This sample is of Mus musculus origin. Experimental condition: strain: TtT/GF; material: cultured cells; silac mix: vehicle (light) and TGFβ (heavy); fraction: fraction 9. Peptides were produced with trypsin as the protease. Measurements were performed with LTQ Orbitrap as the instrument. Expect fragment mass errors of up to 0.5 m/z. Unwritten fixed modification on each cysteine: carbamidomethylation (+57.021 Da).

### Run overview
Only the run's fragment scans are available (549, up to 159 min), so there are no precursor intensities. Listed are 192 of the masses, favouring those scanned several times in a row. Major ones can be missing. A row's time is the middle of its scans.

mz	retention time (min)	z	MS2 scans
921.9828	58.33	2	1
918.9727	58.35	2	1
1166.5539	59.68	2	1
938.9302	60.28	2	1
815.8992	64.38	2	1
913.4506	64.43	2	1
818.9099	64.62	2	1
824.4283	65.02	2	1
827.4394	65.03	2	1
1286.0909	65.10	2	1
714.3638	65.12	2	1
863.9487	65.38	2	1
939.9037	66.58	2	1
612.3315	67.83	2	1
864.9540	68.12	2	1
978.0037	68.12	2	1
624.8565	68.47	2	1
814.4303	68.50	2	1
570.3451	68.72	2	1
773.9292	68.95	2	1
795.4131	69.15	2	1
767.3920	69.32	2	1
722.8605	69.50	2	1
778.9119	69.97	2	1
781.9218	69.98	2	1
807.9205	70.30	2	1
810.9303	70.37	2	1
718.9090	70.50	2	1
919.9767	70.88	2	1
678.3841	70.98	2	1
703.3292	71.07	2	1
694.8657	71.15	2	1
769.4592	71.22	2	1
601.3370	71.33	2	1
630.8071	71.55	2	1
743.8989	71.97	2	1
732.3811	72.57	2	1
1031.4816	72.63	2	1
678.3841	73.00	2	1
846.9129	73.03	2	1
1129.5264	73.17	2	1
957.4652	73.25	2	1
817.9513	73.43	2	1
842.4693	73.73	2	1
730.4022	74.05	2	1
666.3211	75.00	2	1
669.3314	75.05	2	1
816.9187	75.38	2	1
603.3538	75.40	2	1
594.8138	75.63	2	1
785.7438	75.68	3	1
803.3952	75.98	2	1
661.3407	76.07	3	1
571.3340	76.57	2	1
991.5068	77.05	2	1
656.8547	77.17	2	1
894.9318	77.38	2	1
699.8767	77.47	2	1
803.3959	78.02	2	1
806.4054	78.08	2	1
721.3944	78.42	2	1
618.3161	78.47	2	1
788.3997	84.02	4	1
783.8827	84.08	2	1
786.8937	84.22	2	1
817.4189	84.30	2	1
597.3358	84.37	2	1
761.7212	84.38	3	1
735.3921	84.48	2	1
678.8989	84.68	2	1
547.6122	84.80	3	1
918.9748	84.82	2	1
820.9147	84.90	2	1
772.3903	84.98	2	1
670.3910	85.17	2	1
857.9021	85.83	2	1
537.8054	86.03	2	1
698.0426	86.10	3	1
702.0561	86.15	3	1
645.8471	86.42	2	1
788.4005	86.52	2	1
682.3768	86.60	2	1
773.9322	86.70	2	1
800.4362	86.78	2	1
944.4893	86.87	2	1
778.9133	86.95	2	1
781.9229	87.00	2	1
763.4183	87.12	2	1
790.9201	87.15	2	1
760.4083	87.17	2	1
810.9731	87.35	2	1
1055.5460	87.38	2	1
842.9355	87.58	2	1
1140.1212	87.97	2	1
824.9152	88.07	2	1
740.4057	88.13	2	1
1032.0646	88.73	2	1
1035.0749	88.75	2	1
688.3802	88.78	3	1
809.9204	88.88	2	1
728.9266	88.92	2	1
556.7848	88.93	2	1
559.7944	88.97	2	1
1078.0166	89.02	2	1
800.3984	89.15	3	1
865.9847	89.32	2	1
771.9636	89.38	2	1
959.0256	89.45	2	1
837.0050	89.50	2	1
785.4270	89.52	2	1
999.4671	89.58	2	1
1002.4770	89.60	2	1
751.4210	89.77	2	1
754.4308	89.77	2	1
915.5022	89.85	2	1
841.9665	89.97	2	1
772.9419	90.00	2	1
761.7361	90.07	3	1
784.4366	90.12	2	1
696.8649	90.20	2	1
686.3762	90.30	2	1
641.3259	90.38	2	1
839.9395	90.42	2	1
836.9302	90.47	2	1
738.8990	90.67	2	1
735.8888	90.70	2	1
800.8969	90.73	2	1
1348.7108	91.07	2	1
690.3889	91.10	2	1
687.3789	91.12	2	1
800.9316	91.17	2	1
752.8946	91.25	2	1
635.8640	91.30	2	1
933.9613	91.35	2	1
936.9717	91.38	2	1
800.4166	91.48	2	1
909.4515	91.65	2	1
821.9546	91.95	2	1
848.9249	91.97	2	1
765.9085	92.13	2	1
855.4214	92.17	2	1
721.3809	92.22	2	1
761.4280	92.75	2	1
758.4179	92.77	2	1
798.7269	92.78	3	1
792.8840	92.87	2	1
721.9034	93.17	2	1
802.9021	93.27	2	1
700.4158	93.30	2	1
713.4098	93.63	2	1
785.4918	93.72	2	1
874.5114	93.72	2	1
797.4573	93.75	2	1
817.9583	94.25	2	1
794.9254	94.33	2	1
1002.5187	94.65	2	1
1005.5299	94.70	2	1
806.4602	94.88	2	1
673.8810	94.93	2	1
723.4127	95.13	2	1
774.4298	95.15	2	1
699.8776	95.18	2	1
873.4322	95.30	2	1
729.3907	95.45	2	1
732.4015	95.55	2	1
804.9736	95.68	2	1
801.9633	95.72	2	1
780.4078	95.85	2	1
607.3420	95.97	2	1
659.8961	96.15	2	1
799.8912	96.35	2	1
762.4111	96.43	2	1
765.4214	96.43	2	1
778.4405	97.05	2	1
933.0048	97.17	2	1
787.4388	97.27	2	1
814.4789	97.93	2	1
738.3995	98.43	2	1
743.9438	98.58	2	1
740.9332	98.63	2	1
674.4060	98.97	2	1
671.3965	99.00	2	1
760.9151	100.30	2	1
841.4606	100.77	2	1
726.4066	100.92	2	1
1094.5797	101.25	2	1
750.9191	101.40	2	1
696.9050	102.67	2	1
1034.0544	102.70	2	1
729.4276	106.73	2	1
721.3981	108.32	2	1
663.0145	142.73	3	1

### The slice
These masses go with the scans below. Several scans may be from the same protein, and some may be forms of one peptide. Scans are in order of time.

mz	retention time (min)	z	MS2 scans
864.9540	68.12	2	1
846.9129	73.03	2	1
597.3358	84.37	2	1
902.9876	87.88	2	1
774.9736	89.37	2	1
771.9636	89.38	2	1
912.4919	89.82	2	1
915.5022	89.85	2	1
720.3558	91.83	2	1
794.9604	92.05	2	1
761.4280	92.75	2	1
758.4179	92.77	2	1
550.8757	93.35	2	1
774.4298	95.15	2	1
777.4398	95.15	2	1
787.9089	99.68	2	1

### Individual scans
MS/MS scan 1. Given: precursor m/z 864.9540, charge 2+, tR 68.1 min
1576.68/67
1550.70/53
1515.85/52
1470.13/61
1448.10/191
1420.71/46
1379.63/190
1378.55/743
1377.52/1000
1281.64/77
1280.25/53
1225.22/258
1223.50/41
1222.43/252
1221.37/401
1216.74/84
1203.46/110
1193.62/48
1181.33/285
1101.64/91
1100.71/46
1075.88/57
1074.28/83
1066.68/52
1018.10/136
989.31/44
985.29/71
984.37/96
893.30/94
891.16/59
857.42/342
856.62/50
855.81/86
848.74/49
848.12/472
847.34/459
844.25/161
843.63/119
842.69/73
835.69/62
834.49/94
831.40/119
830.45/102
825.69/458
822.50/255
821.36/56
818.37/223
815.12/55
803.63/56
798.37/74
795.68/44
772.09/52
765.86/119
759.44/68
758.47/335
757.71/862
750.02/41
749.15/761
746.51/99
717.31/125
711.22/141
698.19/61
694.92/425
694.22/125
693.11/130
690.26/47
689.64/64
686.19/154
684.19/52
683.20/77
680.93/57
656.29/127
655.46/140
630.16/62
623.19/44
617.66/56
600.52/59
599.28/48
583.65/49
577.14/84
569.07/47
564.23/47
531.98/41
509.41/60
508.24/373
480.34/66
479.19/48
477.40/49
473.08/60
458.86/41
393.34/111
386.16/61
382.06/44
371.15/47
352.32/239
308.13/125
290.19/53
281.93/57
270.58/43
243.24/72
Assignment: ITHPVYSLYFPEEK[+6.0201], probability 0.99
Annotation: 281.93 = y2, 352.32 = b3, 508.24 = y4, 509.41 = y4 M+1, 655.46 = y5, 683.20 = a6, 693.11 = b6-H2O, 711.22 = b6, 757.71 = y12^2+, 798.37 = b7, 818.37 = y6, 855.81 = prec-H2O^2+, 893.30 = b8-H2O, 1074.28 = b9, 1181.33 = y9, 1193.62 = a10, 1203.46 = b10-H2O, 1221.37 = b10, 1222.43 = b10 M+1, 1377.52 = y11, 1378.55 = y11 M+1, 1576.68 = b13

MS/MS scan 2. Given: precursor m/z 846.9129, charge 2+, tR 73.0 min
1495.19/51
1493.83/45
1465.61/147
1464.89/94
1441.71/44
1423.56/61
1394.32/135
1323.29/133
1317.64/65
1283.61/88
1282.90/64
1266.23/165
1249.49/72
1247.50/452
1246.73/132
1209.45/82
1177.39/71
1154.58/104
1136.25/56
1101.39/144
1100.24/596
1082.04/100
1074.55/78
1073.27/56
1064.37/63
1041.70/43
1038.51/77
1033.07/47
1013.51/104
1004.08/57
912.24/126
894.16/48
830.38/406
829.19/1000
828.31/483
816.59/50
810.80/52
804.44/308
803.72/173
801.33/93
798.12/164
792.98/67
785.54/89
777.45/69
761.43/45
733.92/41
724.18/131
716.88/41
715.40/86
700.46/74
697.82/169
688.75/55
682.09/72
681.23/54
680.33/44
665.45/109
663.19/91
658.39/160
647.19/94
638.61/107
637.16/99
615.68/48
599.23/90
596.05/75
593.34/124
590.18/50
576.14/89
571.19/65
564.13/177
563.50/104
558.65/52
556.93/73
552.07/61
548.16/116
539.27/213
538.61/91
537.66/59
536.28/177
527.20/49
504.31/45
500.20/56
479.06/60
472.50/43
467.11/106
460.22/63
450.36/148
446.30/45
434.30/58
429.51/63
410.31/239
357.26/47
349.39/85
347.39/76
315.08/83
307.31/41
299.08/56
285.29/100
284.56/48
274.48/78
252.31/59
Assignment: NIAFFSTNCVEGTAR[+6.0201], probability 0.99
Annotation: 299.08 = b3, 410.31 = y4, 446.30 = b4, 539.27 = y5, 576.14 = b5-NH3, 593.34 = b5, 663.19 = b6-NH3, 680.33 = b6, 697.82 = y12^2+, 798.12 = y7, 912.24 = y8, 1013.51 = y9, 1038.51 = b9-NH3, 1100.24 = y10, 1101.39 = y10 M+1, 1154.58 = b10, 1247.50 = y11, 1283.61 = b11, 1423.56 = b13-H2O, 1441.71 = b13, 1465.61 = y13

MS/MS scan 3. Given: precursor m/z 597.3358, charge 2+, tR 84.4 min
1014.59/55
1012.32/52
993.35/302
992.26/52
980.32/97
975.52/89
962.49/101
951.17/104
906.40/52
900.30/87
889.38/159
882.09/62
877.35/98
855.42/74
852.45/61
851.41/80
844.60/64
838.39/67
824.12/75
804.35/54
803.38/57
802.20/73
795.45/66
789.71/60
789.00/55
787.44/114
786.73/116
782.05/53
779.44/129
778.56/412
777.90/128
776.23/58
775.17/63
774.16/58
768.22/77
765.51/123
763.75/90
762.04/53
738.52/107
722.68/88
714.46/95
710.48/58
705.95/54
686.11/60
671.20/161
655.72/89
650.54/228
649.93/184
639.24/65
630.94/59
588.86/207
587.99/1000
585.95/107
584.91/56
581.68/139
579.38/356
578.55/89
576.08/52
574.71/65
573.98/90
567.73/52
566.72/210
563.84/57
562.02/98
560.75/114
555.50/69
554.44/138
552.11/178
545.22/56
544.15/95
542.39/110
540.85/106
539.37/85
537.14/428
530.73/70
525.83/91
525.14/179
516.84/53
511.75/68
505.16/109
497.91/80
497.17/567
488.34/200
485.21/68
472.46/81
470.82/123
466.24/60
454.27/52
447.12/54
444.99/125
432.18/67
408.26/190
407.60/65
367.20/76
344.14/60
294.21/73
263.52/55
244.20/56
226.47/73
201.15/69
Assignment: SLSQQIENIR[+6.0201], probability 0.99
Annotation: 201.15 = b2, 294.21 = y2, 408.26 = y3, 497.17 = y8^2+, 537.14 = y4, 544.15 = b5, 587.99 = prec-H2O^2+, 639.24 = b6-H2O, 650.54 = y5, 778.56 = y6, 779.44 = y6 M+1, 900.30 = b8, 906.40 = y7, 975.52 = y8-H2O, 993.35 = y8

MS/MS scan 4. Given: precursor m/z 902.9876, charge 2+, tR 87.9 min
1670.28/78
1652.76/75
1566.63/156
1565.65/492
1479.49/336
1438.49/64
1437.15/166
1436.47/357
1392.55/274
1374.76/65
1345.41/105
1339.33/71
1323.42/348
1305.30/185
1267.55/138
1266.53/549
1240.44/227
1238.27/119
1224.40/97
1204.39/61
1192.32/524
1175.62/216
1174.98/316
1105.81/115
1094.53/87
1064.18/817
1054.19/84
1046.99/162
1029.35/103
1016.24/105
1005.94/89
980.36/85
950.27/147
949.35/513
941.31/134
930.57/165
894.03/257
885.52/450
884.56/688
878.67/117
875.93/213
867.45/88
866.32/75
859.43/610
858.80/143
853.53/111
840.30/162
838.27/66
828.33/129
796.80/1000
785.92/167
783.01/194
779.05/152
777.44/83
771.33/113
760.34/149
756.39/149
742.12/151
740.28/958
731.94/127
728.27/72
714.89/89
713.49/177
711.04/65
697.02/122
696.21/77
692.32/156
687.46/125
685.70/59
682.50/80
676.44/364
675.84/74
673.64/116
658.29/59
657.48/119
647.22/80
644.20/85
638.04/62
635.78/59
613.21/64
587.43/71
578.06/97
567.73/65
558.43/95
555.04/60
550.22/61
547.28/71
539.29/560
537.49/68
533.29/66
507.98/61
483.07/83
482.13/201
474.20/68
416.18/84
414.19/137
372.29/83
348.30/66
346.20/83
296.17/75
Assignment: VLISSLQDCLHGIESK[+6.0201], probability 0.99
Annotation: 482.13 = y4 or b5-H2O, 539.29 = y5, 613.21 = b6, 676.44 = y6, 697.02 = y12^2+, 740.28 = y13^2+, 771.33 = y7-H2O, 796.80 = y14^2+, 838.27 = b8-H2O, 853.53 = y15^2+, 894.03 = prec-H2O^2+, 949.35 = y8, 950.27 = y8 M+1, 1016.24 = b9, 1064.18 = y9, 1192.32 = y10, 1266.53 = b11, 1267.55 = b11 M+1, 1305.30 = y11 or b12-H2O, 1323.42 = b12, 1392.55 = y12, 1436.47 = b13, 1479.49 = y13, 1565.65 = b14, 1566.63 = b14 M+1, 1652.76 = b15

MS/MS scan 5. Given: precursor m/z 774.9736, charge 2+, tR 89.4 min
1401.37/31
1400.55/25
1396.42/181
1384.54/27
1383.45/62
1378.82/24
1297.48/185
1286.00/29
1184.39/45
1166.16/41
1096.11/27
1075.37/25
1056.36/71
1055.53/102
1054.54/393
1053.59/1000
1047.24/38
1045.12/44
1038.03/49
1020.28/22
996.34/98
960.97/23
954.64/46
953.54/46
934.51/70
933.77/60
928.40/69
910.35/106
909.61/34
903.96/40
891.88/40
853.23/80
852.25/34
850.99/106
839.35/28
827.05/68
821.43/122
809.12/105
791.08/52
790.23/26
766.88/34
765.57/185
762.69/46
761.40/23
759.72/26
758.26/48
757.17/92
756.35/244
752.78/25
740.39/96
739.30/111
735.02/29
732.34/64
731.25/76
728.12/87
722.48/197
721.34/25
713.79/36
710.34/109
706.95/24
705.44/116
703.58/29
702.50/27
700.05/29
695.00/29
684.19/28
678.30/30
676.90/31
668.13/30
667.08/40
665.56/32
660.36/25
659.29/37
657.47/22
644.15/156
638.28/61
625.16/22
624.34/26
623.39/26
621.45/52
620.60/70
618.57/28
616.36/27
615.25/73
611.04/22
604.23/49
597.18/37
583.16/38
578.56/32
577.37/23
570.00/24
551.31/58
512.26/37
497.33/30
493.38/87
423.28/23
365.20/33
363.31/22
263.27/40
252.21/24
Assignment: ITSEALLVTQQLVK[+6.0201], probability 0.99
Annotation: 252.21 = y2, 365.20 = y3, 493.38 = y4, 597.18 = b6-H2O, 604.23 = y5-NH3, 615.25 = b6, 616.36 = b6 M+1, 710.34 = b7-H2O, 722.48 = y6, 728.12 = b7, 765.57 = prec-H2O^2+, 821.43 = y7, 910.35 = b9-H2O, 928.40 = b9, 934.51 = y8, 1184.39 = b11, 1297.48 = b12, 1396.42 = b13

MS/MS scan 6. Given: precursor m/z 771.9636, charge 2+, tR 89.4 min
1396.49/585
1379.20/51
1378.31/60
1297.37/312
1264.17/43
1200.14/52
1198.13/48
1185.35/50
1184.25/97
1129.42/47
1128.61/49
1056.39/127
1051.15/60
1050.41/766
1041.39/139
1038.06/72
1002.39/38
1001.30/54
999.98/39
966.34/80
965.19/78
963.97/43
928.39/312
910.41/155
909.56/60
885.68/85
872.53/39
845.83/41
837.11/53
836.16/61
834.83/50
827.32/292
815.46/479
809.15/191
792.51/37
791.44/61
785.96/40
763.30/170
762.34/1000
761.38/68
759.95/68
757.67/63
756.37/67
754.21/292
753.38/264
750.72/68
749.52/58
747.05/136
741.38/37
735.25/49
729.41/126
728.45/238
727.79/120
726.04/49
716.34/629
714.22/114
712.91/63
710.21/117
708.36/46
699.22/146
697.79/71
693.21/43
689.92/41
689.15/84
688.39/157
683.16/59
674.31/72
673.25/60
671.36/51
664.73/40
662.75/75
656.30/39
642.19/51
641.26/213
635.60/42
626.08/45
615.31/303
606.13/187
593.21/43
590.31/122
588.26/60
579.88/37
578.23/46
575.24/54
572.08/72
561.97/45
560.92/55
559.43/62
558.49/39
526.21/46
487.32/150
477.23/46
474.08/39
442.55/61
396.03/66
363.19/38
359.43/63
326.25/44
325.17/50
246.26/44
Relative to scan 5, the neutral mass is about 6.02 Da lighter. Shared peaks include scan 5's b7, b12 and b13. Moved by the same mass: that scan's y4 to 487.32, y6 to 716.34, y7 to 815.46.
Assignment: ITSEALLVTQQLVK, probability 0.99
Annotation: 474.08 = a5, 487.32 = y4, 615.31 = y5 or b6, 699.22 = y6-NH3, 710.21 = b7-H2O, 716.34 = y6, 728.45 = b7, 729.41 = b7 M+1, 809.15 = b8-H2O, 815.46 = y7, 827.32 = b8, 910.41 = b9-H2O or y8-H2O, 928.39 = y8 or b9, 1041.39 = y9, 1056.39 = b10, 1297.37 = b12, 1396.49 = b13

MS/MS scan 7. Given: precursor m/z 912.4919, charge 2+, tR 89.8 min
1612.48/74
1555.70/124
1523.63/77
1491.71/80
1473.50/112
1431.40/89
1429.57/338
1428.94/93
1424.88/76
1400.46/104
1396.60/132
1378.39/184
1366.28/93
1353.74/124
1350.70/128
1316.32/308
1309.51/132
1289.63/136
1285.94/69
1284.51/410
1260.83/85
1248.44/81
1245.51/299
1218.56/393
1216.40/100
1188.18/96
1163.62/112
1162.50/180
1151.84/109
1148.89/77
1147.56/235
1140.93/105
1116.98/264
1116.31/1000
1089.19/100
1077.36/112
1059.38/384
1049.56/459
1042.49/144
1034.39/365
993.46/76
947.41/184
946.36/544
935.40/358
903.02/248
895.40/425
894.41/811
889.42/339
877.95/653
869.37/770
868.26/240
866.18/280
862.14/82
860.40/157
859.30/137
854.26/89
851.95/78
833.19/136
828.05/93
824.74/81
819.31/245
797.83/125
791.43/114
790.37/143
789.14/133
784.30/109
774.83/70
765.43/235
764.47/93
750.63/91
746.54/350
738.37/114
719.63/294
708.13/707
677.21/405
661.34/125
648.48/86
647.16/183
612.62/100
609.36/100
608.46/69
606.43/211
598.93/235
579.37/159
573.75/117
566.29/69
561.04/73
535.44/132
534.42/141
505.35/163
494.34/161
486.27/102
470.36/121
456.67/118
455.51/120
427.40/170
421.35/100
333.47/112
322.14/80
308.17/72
Assignment: VSHALAEGLGVIACIGEK, probability 0.99
Annotation: 561.04 = b6-H2O, 579.37 = b6, 677.21 = y6, 708.13 = b7, 746.54 = b15^2+, 765.43 = b8, 774.83 = b16^2+, 790.37 = y7, 819.31 = y16^2+, 860.40 = b9-H2O, 889.42 = y8, 935.40 = b10, 946.36 = y9, 947.41 = y9 M+1, 1034.39 = b11, 1059.38 = y10, 1116.31 = y11, 1147.56 = b12, 1218.56 = b13, 1245.51 = y12, 1316.32 = y13, 1378.39 = b14, 1429.57 = y14, 1491.71 = b15

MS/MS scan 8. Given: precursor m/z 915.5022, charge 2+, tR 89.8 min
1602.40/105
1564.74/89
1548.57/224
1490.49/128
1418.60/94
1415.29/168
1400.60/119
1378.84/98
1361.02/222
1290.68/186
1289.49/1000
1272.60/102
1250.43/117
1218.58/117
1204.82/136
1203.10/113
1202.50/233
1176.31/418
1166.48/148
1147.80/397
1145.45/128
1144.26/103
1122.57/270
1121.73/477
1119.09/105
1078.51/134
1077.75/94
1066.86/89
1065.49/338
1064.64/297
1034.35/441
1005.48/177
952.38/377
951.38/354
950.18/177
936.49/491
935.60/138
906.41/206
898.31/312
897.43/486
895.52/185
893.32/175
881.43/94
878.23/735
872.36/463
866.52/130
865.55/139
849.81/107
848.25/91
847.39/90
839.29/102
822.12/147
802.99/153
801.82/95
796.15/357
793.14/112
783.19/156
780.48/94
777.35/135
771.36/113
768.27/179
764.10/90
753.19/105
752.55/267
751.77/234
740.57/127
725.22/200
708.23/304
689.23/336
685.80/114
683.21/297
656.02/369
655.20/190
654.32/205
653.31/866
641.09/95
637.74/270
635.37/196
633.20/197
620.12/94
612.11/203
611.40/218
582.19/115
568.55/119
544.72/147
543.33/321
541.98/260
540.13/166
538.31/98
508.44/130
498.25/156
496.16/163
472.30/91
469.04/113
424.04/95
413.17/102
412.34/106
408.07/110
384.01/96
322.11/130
Relative to scan 7, the neutral mass is about 6.02 Da heavier. The peaks in common include that scan's b7, b11 and b13. Shifted by that mass: scan 7's y6 to 683.21, y7 to 796.15, y8 to 895.52, y9 to 952.38, y10 to 1065.49.
Assignment: VSHALAEGLGVIACIGEK[+6.0201], probability 0.99
Annotation: 322.11 = y3-NH3, 612.11 = y5, 683.21 = y6, 708.23 = b7, 796.15 = y7, 878.23 = b9, 895.52 = y8, 906.41 = prec-H2O^2+, 952.38 = y9, 1034.35 = b11, 1065.49 = y10, 1218.58 = b13, 1418.60 = y14-NH3, 1548.57 = b16

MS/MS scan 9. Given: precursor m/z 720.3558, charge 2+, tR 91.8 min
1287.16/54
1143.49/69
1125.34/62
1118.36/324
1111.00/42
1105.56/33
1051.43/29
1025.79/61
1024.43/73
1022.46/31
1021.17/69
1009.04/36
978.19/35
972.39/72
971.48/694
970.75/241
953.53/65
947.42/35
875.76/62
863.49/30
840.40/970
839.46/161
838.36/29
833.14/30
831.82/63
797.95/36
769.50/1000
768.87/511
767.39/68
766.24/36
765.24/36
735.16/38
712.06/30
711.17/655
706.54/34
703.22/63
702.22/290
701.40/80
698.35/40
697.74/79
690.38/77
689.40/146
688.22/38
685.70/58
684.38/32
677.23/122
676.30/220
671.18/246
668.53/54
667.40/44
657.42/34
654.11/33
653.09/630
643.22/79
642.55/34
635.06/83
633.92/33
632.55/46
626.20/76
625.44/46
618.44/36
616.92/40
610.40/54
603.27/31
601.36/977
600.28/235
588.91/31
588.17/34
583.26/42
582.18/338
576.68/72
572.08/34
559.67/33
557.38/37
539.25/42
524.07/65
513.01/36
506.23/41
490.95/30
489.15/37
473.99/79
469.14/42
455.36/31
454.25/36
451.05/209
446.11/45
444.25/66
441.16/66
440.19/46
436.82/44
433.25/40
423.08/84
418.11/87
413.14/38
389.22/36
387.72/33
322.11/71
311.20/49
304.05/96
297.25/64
Assignment: YGTFMAPDLFGSK[+6.0201], probability 0.99
Annotation: 297.25 = y3, 304.05 = b3-H2O, 322.11 = b3, 441.16 = a4, 444.25 = y4, 451.05 = b4-H2O, 469.14 = b4, 539.25 = y5-H2O, 557.38 = y5, 582.18 = b5-H2O, 583.26 = b5-H2O M+1, 600.28 = b5, 601.36 = y11-H2O^2+, 653.09 = b6-H2O, 654.11 = b6-H2O M+1, 671.18 = b6, 711.17 = prec-H2O^2+, 769.50 = y7, 840.40 = y8, 953.53 = y9-H2O, 971.48 = y9, 972.39 = y9 M+1, 1118.36 = y10, 1143.49 = b10

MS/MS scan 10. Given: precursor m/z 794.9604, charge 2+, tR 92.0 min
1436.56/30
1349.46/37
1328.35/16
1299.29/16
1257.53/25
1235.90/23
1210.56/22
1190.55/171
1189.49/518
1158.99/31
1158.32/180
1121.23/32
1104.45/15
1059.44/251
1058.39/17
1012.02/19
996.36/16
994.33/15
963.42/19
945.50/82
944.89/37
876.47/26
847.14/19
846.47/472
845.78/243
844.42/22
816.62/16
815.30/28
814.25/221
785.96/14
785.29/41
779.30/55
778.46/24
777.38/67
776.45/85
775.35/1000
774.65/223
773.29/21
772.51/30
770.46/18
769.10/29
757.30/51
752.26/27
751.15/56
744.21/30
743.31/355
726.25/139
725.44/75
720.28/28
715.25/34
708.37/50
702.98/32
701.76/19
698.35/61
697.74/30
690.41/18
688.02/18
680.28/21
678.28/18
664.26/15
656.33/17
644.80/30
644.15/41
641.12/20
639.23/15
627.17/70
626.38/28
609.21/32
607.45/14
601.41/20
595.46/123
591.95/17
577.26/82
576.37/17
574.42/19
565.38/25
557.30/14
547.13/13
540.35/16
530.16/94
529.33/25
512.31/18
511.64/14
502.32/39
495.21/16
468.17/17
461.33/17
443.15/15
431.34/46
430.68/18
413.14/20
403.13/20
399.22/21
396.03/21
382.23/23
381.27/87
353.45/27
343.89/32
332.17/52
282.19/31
Assignment: SPFVVNVAPPLDLSK[+6.0201], probability 0.99
Annotation: 332.17 = b3, 502.32 = a5, 530.16 = b5, 626.38 = b6-H2O, 627.17 = b6-NH3, 644.15 = b6, 702.98 = y13^2+, 725.44 = b7-H2O, 726.25 = b7-NH3, 743.31 = b7, 744.21 = b7 M+1, 757.30 = y7-H2O, 775.35 = y7, 776.45 = y7 M+1, 814.25 = b8, 815.30 = b8 M+1, 846.47 = y8, 945.50 = y9, 1059.44 = y10, 1158.32 = y11, 1257.53 = y12, 1349.46 = b13, 1436.56 = b14

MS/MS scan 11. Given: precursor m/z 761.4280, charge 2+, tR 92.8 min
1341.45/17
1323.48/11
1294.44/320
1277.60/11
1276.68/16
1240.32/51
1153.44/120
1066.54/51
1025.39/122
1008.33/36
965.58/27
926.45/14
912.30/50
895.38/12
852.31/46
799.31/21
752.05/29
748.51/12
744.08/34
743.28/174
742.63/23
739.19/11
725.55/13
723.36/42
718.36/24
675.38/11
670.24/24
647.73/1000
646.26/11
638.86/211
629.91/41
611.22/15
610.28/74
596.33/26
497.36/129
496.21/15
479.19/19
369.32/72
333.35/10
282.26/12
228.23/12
Assignment: NIPMTLELLQSTR[+6.0201], probability 0.99
Annotation: 369.32 = y3, 497.36 = y4, 610.28 = y5, 611.22 = y5 M+1, 638.86 = y11-H2O^2+, 647.73 = y11^2+, 670.24 = b6, 723.36 = y6, 799.31 = b7, 852.31 = y7, 912.30 = b8, 965.58 = y8, 1008.33 = b9-NH3, 1025.39 = b9, 1066.54 = y9, 1153.44 = b10, 1240.32 = b11, 1294.44 = y11

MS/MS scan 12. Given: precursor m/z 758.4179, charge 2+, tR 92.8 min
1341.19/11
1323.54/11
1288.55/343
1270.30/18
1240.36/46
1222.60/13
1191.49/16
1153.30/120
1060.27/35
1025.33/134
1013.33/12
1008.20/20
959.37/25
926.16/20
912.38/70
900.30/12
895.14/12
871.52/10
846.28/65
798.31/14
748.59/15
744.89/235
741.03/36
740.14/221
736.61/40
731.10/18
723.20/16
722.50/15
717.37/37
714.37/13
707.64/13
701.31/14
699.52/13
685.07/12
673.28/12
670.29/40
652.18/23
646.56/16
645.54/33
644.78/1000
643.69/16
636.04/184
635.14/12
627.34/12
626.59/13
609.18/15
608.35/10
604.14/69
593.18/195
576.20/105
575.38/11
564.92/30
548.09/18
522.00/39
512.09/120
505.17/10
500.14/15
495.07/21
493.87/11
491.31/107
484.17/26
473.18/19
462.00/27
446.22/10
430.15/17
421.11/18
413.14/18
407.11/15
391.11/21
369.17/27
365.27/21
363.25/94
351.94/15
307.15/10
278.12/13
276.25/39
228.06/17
Relative to scan 11, this peptide measures about 6.02 Da lighter. Recurring here: scan 11's b6, b8, b9, b10 and b11. Shifted by that mass: scan 11's y3 to 363.25, y4 to 491.31, y5 to 604.14, y6 to 717.37, y7 to 846.28.
Assignment: NIPMTLELLQSTR, probability 0.99
Annotation: 276.25 = y2, 363.25 = y3, 491.31 = y4, 604.14 = y5, 636.04 = y11-H2O^2+, 644.78 = y11^2+, 652.18 = b6-H2O, 670.29 = b6, 717.37 = y6, 846.28 = y7, 912.38 = b8, 959.37 = y8, 1025.33 = b9, 1060.27 = y9, 1153.30 = b10, 1240.36 = b11, 1288.55 = y11

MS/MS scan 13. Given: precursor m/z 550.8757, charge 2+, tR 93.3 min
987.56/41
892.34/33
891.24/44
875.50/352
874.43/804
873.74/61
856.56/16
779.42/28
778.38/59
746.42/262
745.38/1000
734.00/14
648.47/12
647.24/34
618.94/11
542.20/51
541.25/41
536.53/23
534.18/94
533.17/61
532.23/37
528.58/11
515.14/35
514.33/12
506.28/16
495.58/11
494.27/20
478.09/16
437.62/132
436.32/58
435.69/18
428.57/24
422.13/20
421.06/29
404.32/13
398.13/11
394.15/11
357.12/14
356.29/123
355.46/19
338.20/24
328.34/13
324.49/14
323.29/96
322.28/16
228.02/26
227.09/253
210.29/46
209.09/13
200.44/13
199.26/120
Assignment: LLEPVLLLGK[+6.0201], probability 0.99
Annotation: 199.26 = a2, 227.09 = b2, 323.29 = y3, 338.20 = b3-H2O, 356.29 = b3, 357.12 = b3 M+1, 436.32 = y4, 437.62 = y8^2+, 494.27 = y9^2+, 532.23 = y5-NH3, 534.18 = b5-H2O, 647.24 = b6-H2O, 745.38 = y7, 746.42 = y7 M+1, 778.38 = b7, 779.42 = b7 M+1, 874.43 = y8, 875.50 = y8 M+1, 987.56 = y9

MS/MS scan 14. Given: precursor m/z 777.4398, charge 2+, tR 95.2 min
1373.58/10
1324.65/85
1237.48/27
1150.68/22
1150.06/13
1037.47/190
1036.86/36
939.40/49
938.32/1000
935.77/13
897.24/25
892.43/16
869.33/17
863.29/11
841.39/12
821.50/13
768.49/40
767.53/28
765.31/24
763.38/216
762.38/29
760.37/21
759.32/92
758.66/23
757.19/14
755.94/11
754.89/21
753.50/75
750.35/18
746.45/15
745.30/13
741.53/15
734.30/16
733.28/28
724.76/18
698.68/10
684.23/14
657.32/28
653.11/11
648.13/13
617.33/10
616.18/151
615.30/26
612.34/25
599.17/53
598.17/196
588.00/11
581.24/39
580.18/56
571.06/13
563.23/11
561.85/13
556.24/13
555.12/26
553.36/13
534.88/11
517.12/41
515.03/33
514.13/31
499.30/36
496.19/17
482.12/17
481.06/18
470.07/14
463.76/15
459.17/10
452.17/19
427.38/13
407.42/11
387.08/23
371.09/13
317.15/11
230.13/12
Assignment: TQSSLVPALTEFVR[+6.0201], probability 0.99
Annotation: 387.08 = b4-NH3, 517.12 = b5, 598.17 = b6-H2O, 616.18 = b6, 617.33 = b6 M+1, 657.32 = y5, 768.49 = prec-H2O^2+, 897.24 = b9, 938.32 = y8, 939.40 = y8 M+1, 1037.47 = y9, 1150.68 = y10, 1237.48 = y11, 1324.65 = y12

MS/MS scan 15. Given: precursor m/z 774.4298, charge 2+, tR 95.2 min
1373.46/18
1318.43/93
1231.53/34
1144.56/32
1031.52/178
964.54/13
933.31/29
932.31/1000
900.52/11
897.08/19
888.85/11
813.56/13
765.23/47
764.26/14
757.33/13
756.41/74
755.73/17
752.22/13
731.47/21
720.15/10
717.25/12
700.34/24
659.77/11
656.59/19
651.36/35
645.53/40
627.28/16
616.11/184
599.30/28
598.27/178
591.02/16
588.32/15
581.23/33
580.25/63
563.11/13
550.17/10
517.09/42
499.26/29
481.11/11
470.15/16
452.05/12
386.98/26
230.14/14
Compared with scan 14, the neutral mass is about 6.02 Da lighter. Shared peaks include that scan's b5 and b6. Shifted by that mass: scan 14's y5 to 651.36, y8 to 932.31, y9 to 1031.52, y10 to 1144.56, y11 to 1231.53.
Assignment: TQSSLVPALTEFVR, probability 0.99
Annotation: 386.98 = b4-NH3, 499.26 = b5-H2O, 517.09 = b5, 550.17 = y4, 598.27 = b6-H2O, 616.11 = b6, 651.36 = y5, 756.41 = a8, 764.26 = y6, 765.23 = prec-H2O^2+, 932.31 = y8, 933.31 = y8 M+1, 1031.52 = y9, 1144.56 = y10, 1231.53 = y11, 1318.43 = y12

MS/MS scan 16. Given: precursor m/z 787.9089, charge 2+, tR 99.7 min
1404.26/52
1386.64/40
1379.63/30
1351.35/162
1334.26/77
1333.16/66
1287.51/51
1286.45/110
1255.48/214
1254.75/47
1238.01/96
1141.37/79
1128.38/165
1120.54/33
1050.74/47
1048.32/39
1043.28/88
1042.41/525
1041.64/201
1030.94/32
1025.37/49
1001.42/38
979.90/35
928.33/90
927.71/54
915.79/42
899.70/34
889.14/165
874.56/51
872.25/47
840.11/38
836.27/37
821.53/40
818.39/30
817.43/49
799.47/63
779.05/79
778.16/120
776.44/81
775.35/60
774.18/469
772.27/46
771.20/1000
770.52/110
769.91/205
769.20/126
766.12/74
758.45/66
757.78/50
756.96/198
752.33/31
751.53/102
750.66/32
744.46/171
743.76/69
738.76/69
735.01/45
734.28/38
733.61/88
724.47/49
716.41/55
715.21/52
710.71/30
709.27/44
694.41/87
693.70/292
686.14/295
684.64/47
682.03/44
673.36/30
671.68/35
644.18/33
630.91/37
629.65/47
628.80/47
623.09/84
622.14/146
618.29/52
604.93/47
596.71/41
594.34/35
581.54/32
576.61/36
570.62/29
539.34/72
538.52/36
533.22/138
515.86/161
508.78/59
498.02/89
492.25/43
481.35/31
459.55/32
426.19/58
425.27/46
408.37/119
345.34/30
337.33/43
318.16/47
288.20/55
Assignment: TAM[+15.9949]NVNEIFMAIAK[+6.0201], probability 0.99
Annotation: 408.37 = y4, 515.86 = b5-NH3, 533.22 = b5, 539.34 = y5, 686.14 = y6, 872.25 = b8-NH3, 889.14 = b8, 928.33 = y8, 1025.37 = y9-NH3, 1042.41 = y9, 1043.28 = y9 M+1, 1141.37 = y10, 1255.48 = y11, 1351.35 = b12

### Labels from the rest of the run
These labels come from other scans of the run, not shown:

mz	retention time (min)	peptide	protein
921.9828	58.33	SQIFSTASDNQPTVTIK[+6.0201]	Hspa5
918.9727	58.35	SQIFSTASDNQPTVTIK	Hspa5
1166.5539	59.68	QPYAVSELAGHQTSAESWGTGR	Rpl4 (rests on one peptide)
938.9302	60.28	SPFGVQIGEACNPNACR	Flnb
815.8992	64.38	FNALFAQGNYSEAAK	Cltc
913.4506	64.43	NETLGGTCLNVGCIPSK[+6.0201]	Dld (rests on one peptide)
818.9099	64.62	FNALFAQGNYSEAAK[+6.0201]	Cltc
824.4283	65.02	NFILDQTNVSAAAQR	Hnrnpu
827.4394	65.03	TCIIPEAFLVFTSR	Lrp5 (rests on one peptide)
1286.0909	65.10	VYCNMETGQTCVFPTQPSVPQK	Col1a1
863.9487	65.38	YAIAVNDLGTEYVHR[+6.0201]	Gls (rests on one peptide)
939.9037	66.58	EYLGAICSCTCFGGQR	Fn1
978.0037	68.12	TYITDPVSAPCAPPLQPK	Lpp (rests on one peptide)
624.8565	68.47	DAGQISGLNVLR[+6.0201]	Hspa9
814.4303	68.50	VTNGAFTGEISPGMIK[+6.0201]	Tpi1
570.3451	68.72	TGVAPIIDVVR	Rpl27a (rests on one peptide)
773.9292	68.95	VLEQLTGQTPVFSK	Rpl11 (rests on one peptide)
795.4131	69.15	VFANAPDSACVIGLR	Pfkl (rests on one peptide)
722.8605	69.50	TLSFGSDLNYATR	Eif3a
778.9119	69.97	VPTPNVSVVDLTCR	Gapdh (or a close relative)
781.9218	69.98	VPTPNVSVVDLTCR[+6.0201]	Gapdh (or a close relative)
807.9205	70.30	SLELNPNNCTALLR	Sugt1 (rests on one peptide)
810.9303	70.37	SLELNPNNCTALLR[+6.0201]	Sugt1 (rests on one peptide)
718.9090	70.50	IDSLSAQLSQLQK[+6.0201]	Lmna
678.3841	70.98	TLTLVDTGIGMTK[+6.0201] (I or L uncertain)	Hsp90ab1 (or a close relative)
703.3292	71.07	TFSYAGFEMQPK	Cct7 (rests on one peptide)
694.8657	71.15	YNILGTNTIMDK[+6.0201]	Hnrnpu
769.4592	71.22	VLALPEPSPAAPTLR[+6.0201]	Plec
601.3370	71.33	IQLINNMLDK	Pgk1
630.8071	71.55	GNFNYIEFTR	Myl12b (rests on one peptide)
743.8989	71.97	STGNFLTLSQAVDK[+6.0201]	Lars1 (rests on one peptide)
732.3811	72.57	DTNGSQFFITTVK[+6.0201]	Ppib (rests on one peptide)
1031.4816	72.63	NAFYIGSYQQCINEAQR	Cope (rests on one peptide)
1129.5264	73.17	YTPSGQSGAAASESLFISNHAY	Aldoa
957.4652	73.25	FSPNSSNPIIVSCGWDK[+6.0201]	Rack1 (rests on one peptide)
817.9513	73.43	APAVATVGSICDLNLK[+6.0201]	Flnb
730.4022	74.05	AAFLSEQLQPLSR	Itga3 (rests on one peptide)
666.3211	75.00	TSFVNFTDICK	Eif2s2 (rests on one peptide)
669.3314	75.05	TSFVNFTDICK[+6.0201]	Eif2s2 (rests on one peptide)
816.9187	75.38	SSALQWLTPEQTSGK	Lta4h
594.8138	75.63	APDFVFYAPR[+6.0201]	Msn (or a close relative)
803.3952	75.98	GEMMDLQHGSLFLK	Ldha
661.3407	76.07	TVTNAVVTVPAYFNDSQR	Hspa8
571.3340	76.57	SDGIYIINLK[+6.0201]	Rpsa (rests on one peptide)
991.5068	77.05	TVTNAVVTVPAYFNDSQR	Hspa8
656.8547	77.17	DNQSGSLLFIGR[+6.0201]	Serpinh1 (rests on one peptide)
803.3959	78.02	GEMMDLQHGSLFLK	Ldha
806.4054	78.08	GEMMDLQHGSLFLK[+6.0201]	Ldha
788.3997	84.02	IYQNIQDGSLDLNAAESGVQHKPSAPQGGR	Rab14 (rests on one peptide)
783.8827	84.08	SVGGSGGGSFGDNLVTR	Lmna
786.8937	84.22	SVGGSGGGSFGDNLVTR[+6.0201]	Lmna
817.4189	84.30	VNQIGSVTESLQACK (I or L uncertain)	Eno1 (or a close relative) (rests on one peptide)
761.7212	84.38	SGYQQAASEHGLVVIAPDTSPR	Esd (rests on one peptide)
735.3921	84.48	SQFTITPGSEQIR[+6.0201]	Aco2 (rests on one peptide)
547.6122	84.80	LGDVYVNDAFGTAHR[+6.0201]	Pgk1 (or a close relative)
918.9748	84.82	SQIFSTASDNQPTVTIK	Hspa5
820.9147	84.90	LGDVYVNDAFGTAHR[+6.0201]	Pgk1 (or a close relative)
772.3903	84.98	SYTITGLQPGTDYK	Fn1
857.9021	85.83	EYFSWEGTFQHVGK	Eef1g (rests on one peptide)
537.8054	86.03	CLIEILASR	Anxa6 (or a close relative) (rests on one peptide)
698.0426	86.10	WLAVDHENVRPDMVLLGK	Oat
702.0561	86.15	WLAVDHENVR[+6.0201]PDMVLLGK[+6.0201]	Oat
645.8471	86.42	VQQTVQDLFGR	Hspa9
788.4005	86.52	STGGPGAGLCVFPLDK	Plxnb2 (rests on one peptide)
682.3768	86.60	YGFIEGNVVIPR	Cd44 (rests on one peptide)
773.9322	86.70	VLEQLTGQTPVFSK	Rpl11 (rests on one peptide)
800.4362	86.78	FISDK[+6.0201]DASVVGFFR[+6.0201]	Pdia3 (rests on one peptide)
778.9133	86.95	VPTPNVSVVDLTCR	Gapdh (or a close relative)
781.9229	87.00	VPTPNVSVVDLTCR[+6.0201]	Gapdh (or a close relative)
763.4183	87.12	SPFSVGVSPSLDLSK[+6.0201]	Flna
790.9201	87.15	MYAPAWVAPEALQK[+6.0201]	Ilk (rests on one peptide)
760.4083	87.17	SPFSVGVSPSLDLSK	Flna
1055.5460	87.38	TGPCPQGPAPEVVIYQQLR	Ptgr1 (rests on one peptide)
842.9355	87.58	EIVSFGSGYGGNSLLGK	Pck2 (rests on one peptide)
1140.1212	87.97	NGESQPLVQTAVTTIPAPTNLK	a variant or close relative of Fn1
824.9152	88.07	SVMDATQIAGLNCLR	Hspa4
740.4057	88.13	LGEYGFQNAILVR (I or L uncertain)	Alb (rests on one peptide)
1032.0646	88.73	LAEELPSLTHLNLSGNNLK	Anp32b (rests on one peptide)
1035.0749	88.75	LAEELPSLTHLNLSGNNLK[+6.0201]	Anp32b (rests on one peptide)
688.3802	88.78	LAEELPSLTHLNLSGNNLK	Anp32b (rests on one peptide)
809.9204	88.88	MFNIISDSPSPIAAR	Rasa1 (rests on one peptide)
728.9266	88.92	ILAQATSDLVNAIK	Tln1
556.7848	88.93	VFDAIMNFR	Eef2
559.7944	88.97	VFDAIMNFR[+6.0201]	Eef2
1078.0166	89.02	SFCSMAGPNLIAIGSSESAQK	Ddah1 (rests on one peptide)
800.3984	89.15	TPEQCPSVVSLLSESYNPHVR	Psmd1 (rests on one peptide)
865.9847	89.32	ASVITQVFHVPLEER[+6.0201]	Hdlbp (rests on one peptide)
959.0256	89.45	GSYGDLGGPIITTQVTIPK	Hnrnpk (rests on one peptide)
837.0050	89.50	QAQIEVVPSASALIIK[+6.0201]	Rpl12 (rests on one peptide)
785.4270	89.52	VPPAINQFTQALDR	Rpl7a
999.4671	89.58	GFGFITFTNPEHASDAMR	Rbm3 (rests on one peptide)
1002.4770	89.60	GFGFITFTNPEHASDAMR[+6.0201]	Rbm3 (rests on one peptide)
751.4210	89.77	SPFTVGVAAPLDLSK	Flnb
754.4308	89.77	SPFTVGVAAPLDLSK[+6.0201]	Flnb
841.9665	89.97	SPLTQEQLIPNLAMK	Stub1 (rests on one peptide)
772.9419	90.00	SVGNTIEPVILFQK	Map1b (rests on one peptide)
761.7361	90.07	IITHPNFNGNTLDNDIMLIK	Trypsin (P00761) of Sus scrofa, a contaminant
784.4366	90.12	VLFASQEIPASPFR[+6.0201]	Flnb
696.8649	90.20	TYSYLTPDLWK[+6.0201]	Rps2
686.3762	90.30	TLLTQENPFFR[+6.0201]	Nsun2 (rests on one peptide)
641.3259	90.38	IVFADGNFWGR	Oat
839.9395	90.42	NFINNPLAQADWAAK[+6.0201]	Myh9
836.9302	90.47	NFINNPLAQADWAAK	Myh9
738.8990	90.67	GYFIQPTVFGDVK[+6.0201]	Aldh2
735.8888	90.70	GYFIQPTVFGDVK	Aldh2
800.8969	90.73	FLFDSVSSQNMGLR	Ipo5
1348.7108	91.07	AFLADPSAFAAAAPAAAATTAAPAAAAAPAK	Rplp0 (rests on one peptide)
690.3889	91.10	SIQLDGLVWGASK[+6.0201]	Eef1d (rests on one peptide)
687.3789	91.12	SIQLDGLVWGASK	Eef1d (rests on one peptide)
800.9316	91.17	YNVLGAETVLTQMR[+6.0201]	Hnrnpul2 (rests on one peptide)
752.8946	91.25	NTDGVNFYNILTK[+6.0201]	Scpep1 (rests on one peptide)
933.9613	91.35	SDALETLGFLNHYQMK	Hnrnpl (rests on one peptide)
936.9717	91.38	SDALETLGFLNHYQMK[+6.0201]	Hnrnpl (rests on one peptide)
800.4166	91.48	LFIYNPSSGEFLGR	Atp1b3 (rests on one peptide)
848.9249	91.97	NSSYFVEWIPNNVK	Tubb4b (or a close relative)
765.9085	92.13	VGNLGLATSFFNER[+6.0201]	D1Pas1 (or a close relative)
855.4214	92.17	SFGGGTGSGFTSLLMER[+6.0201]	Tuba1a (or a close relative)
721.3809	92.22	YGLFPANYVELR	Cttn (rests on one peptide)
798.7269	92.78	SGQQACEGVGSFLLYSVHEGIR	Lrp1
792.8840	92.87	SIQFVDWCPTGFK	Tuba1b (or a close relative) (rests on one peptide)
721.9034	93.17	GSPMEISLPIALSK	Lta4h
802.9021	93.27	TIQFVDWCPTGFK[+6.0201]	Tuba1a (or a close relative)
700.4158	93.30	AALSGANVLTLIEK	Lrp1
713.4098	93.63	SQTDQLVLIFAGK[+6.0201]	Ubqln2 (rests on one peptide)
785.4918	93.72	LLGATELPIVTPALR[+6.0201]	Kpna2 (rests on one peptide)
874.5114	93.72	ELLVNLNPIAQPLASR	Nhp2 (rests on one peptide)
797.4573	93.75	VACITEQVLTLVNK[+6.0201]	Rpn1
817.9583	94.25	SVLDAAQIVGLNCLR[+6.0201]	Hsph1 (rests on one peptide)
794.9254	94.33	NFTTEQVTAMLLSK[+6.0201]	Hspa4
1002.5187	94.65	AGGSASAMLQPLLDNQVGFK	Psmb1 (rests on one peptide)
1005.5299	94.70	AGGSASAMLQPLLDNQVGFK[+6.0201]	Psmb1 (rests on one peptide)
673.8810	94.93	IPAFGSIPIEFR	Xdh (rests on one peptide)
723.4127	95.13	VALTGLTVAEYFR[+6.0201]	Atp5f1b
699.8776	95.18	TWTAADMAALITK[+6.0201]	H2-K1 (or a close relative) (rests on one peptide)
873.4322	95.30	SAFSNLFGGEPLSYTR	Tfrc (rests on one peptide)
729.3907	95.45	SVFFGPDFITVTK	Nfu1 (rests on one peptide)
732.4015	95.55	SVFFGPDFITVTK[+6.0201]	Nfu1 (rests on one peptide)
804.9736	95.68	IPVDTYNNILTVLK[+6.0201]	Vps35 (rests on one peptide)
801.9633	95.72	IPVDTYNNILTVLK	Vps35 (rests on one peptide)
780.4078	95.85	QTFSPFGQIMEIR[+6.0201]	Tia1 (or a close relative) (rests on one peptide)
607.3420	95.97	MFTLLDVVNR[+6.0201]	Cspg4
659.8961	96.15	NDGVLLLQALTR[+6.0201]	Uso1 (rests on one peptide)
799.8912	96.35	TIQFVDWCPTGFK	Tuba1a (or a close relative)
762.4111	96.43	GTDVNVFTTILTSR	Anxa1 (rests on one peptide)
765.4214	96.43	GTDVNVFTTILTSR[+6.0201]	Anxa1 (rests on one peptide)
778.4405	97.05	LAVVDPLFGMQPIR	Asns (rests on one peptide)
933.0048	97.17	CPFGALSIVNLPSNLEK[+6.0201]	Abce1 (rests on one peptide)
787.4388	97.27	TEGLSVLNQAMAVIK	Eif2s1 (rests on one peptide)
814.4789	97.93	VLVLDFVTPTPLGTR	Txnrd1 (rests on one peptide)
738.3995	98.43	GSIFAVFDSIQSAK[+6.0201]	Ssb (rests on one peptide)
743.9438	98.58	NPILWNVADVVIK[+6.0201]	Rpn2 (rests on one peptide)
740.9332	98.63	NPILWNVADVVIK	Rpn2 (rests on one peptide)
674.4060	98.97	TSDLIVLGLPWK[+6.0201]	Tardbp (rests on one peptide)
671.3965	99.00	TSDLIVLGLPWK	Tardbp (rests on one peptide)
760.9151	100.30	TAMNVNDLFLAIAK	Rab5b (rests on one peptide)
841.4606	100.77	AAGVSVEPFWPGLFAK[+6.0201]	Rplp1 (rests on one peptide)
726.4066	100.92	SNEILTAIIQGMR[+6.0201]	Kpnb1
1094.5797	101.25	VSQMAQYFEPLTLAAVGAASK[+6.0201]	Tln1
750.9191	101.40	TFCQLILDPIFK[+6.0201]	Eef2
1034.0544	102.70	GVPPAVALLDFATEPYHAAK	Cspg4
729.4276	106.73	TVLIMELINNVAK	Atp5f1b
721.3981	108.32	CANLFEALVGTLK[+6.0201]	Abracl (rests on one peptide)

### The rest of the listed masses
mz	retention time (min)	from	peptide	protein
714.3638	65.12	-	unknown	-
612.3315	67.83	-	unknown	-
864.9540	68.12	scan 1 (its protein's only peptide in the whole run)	ITHPVYSLYFPEEK[+6.0201]	Sec63 (rests on one peptide)
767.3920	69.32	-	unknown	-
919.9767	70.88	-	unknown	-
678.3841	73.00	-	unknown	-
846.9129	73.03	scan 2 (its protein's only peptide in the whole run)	NIAFFSTNCVEGTAR[+6.0201]	Atp1a1 (rests on one peptide)
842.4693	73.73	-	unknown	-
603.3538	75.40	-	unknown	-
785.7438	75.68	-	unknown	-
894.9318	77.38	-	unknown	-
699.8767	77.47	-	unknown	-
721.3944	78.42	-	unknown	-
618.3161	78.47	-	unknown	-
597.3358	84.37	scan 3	SLSQQIENIR[+6.0201]	Col1a1
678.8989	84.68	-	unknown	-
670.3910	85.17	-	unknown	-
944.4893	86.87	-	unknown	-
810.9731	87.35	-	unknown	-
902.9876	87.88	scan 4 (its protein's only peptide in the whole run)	VLISSLQDCLHGIESK[+6.0201]	Cpsf6 (rests on one peptide)
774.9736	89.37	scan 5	ITSEALLVTQQLVK[+6.0201]	Cand1
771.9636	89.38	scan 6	ITSEALLVTQQLVK	Cand1
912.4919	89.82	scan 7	VSHALAEGLGVIACIGEK	Tpi1
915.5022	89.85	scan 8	VSHALAEGLGVIACIGEK[+6.0201]	Tpi1
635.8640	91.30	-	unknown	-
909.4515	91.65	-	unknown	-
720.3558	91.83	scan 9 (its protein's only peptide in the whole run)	YGTFMAPDLFGSK[+6.0201]	Pla2g4a (rests on one peptide)
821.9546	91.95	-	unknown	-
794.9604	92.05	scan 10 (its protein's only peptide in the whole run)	SPFVVNVAPPLDLSK[+6.0201]	Flnc (rests on one peptide)
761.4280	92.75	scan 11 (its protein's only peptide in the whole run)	NIPMTLELLQSTR[+6.0201]	Tcea1 (rests on one peptide)
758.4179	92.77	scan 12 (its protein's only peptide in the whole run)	NIPMTLELLQSTR	Tcea1 (rests on one peptide)
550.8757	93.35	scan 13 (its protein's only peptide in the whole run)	LLEPVLLLGK[+6.0201]	Rps16 (rests on one peptide)
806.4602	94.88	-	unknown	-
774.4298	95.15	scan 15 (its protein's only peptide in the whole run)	TQSSLVPALTEFVR	Cuta (rests on one peptide)
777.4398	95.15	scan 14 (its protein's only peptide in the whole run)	TQSSLVPALTEFVR[+6.0201]	Cuta (rests on one peptide)
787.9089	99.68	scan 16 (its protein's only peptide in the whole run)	TAM[+15.9949]NVNEIFMAIAK[+6.0201]	Rab5c (rests on one peptide)
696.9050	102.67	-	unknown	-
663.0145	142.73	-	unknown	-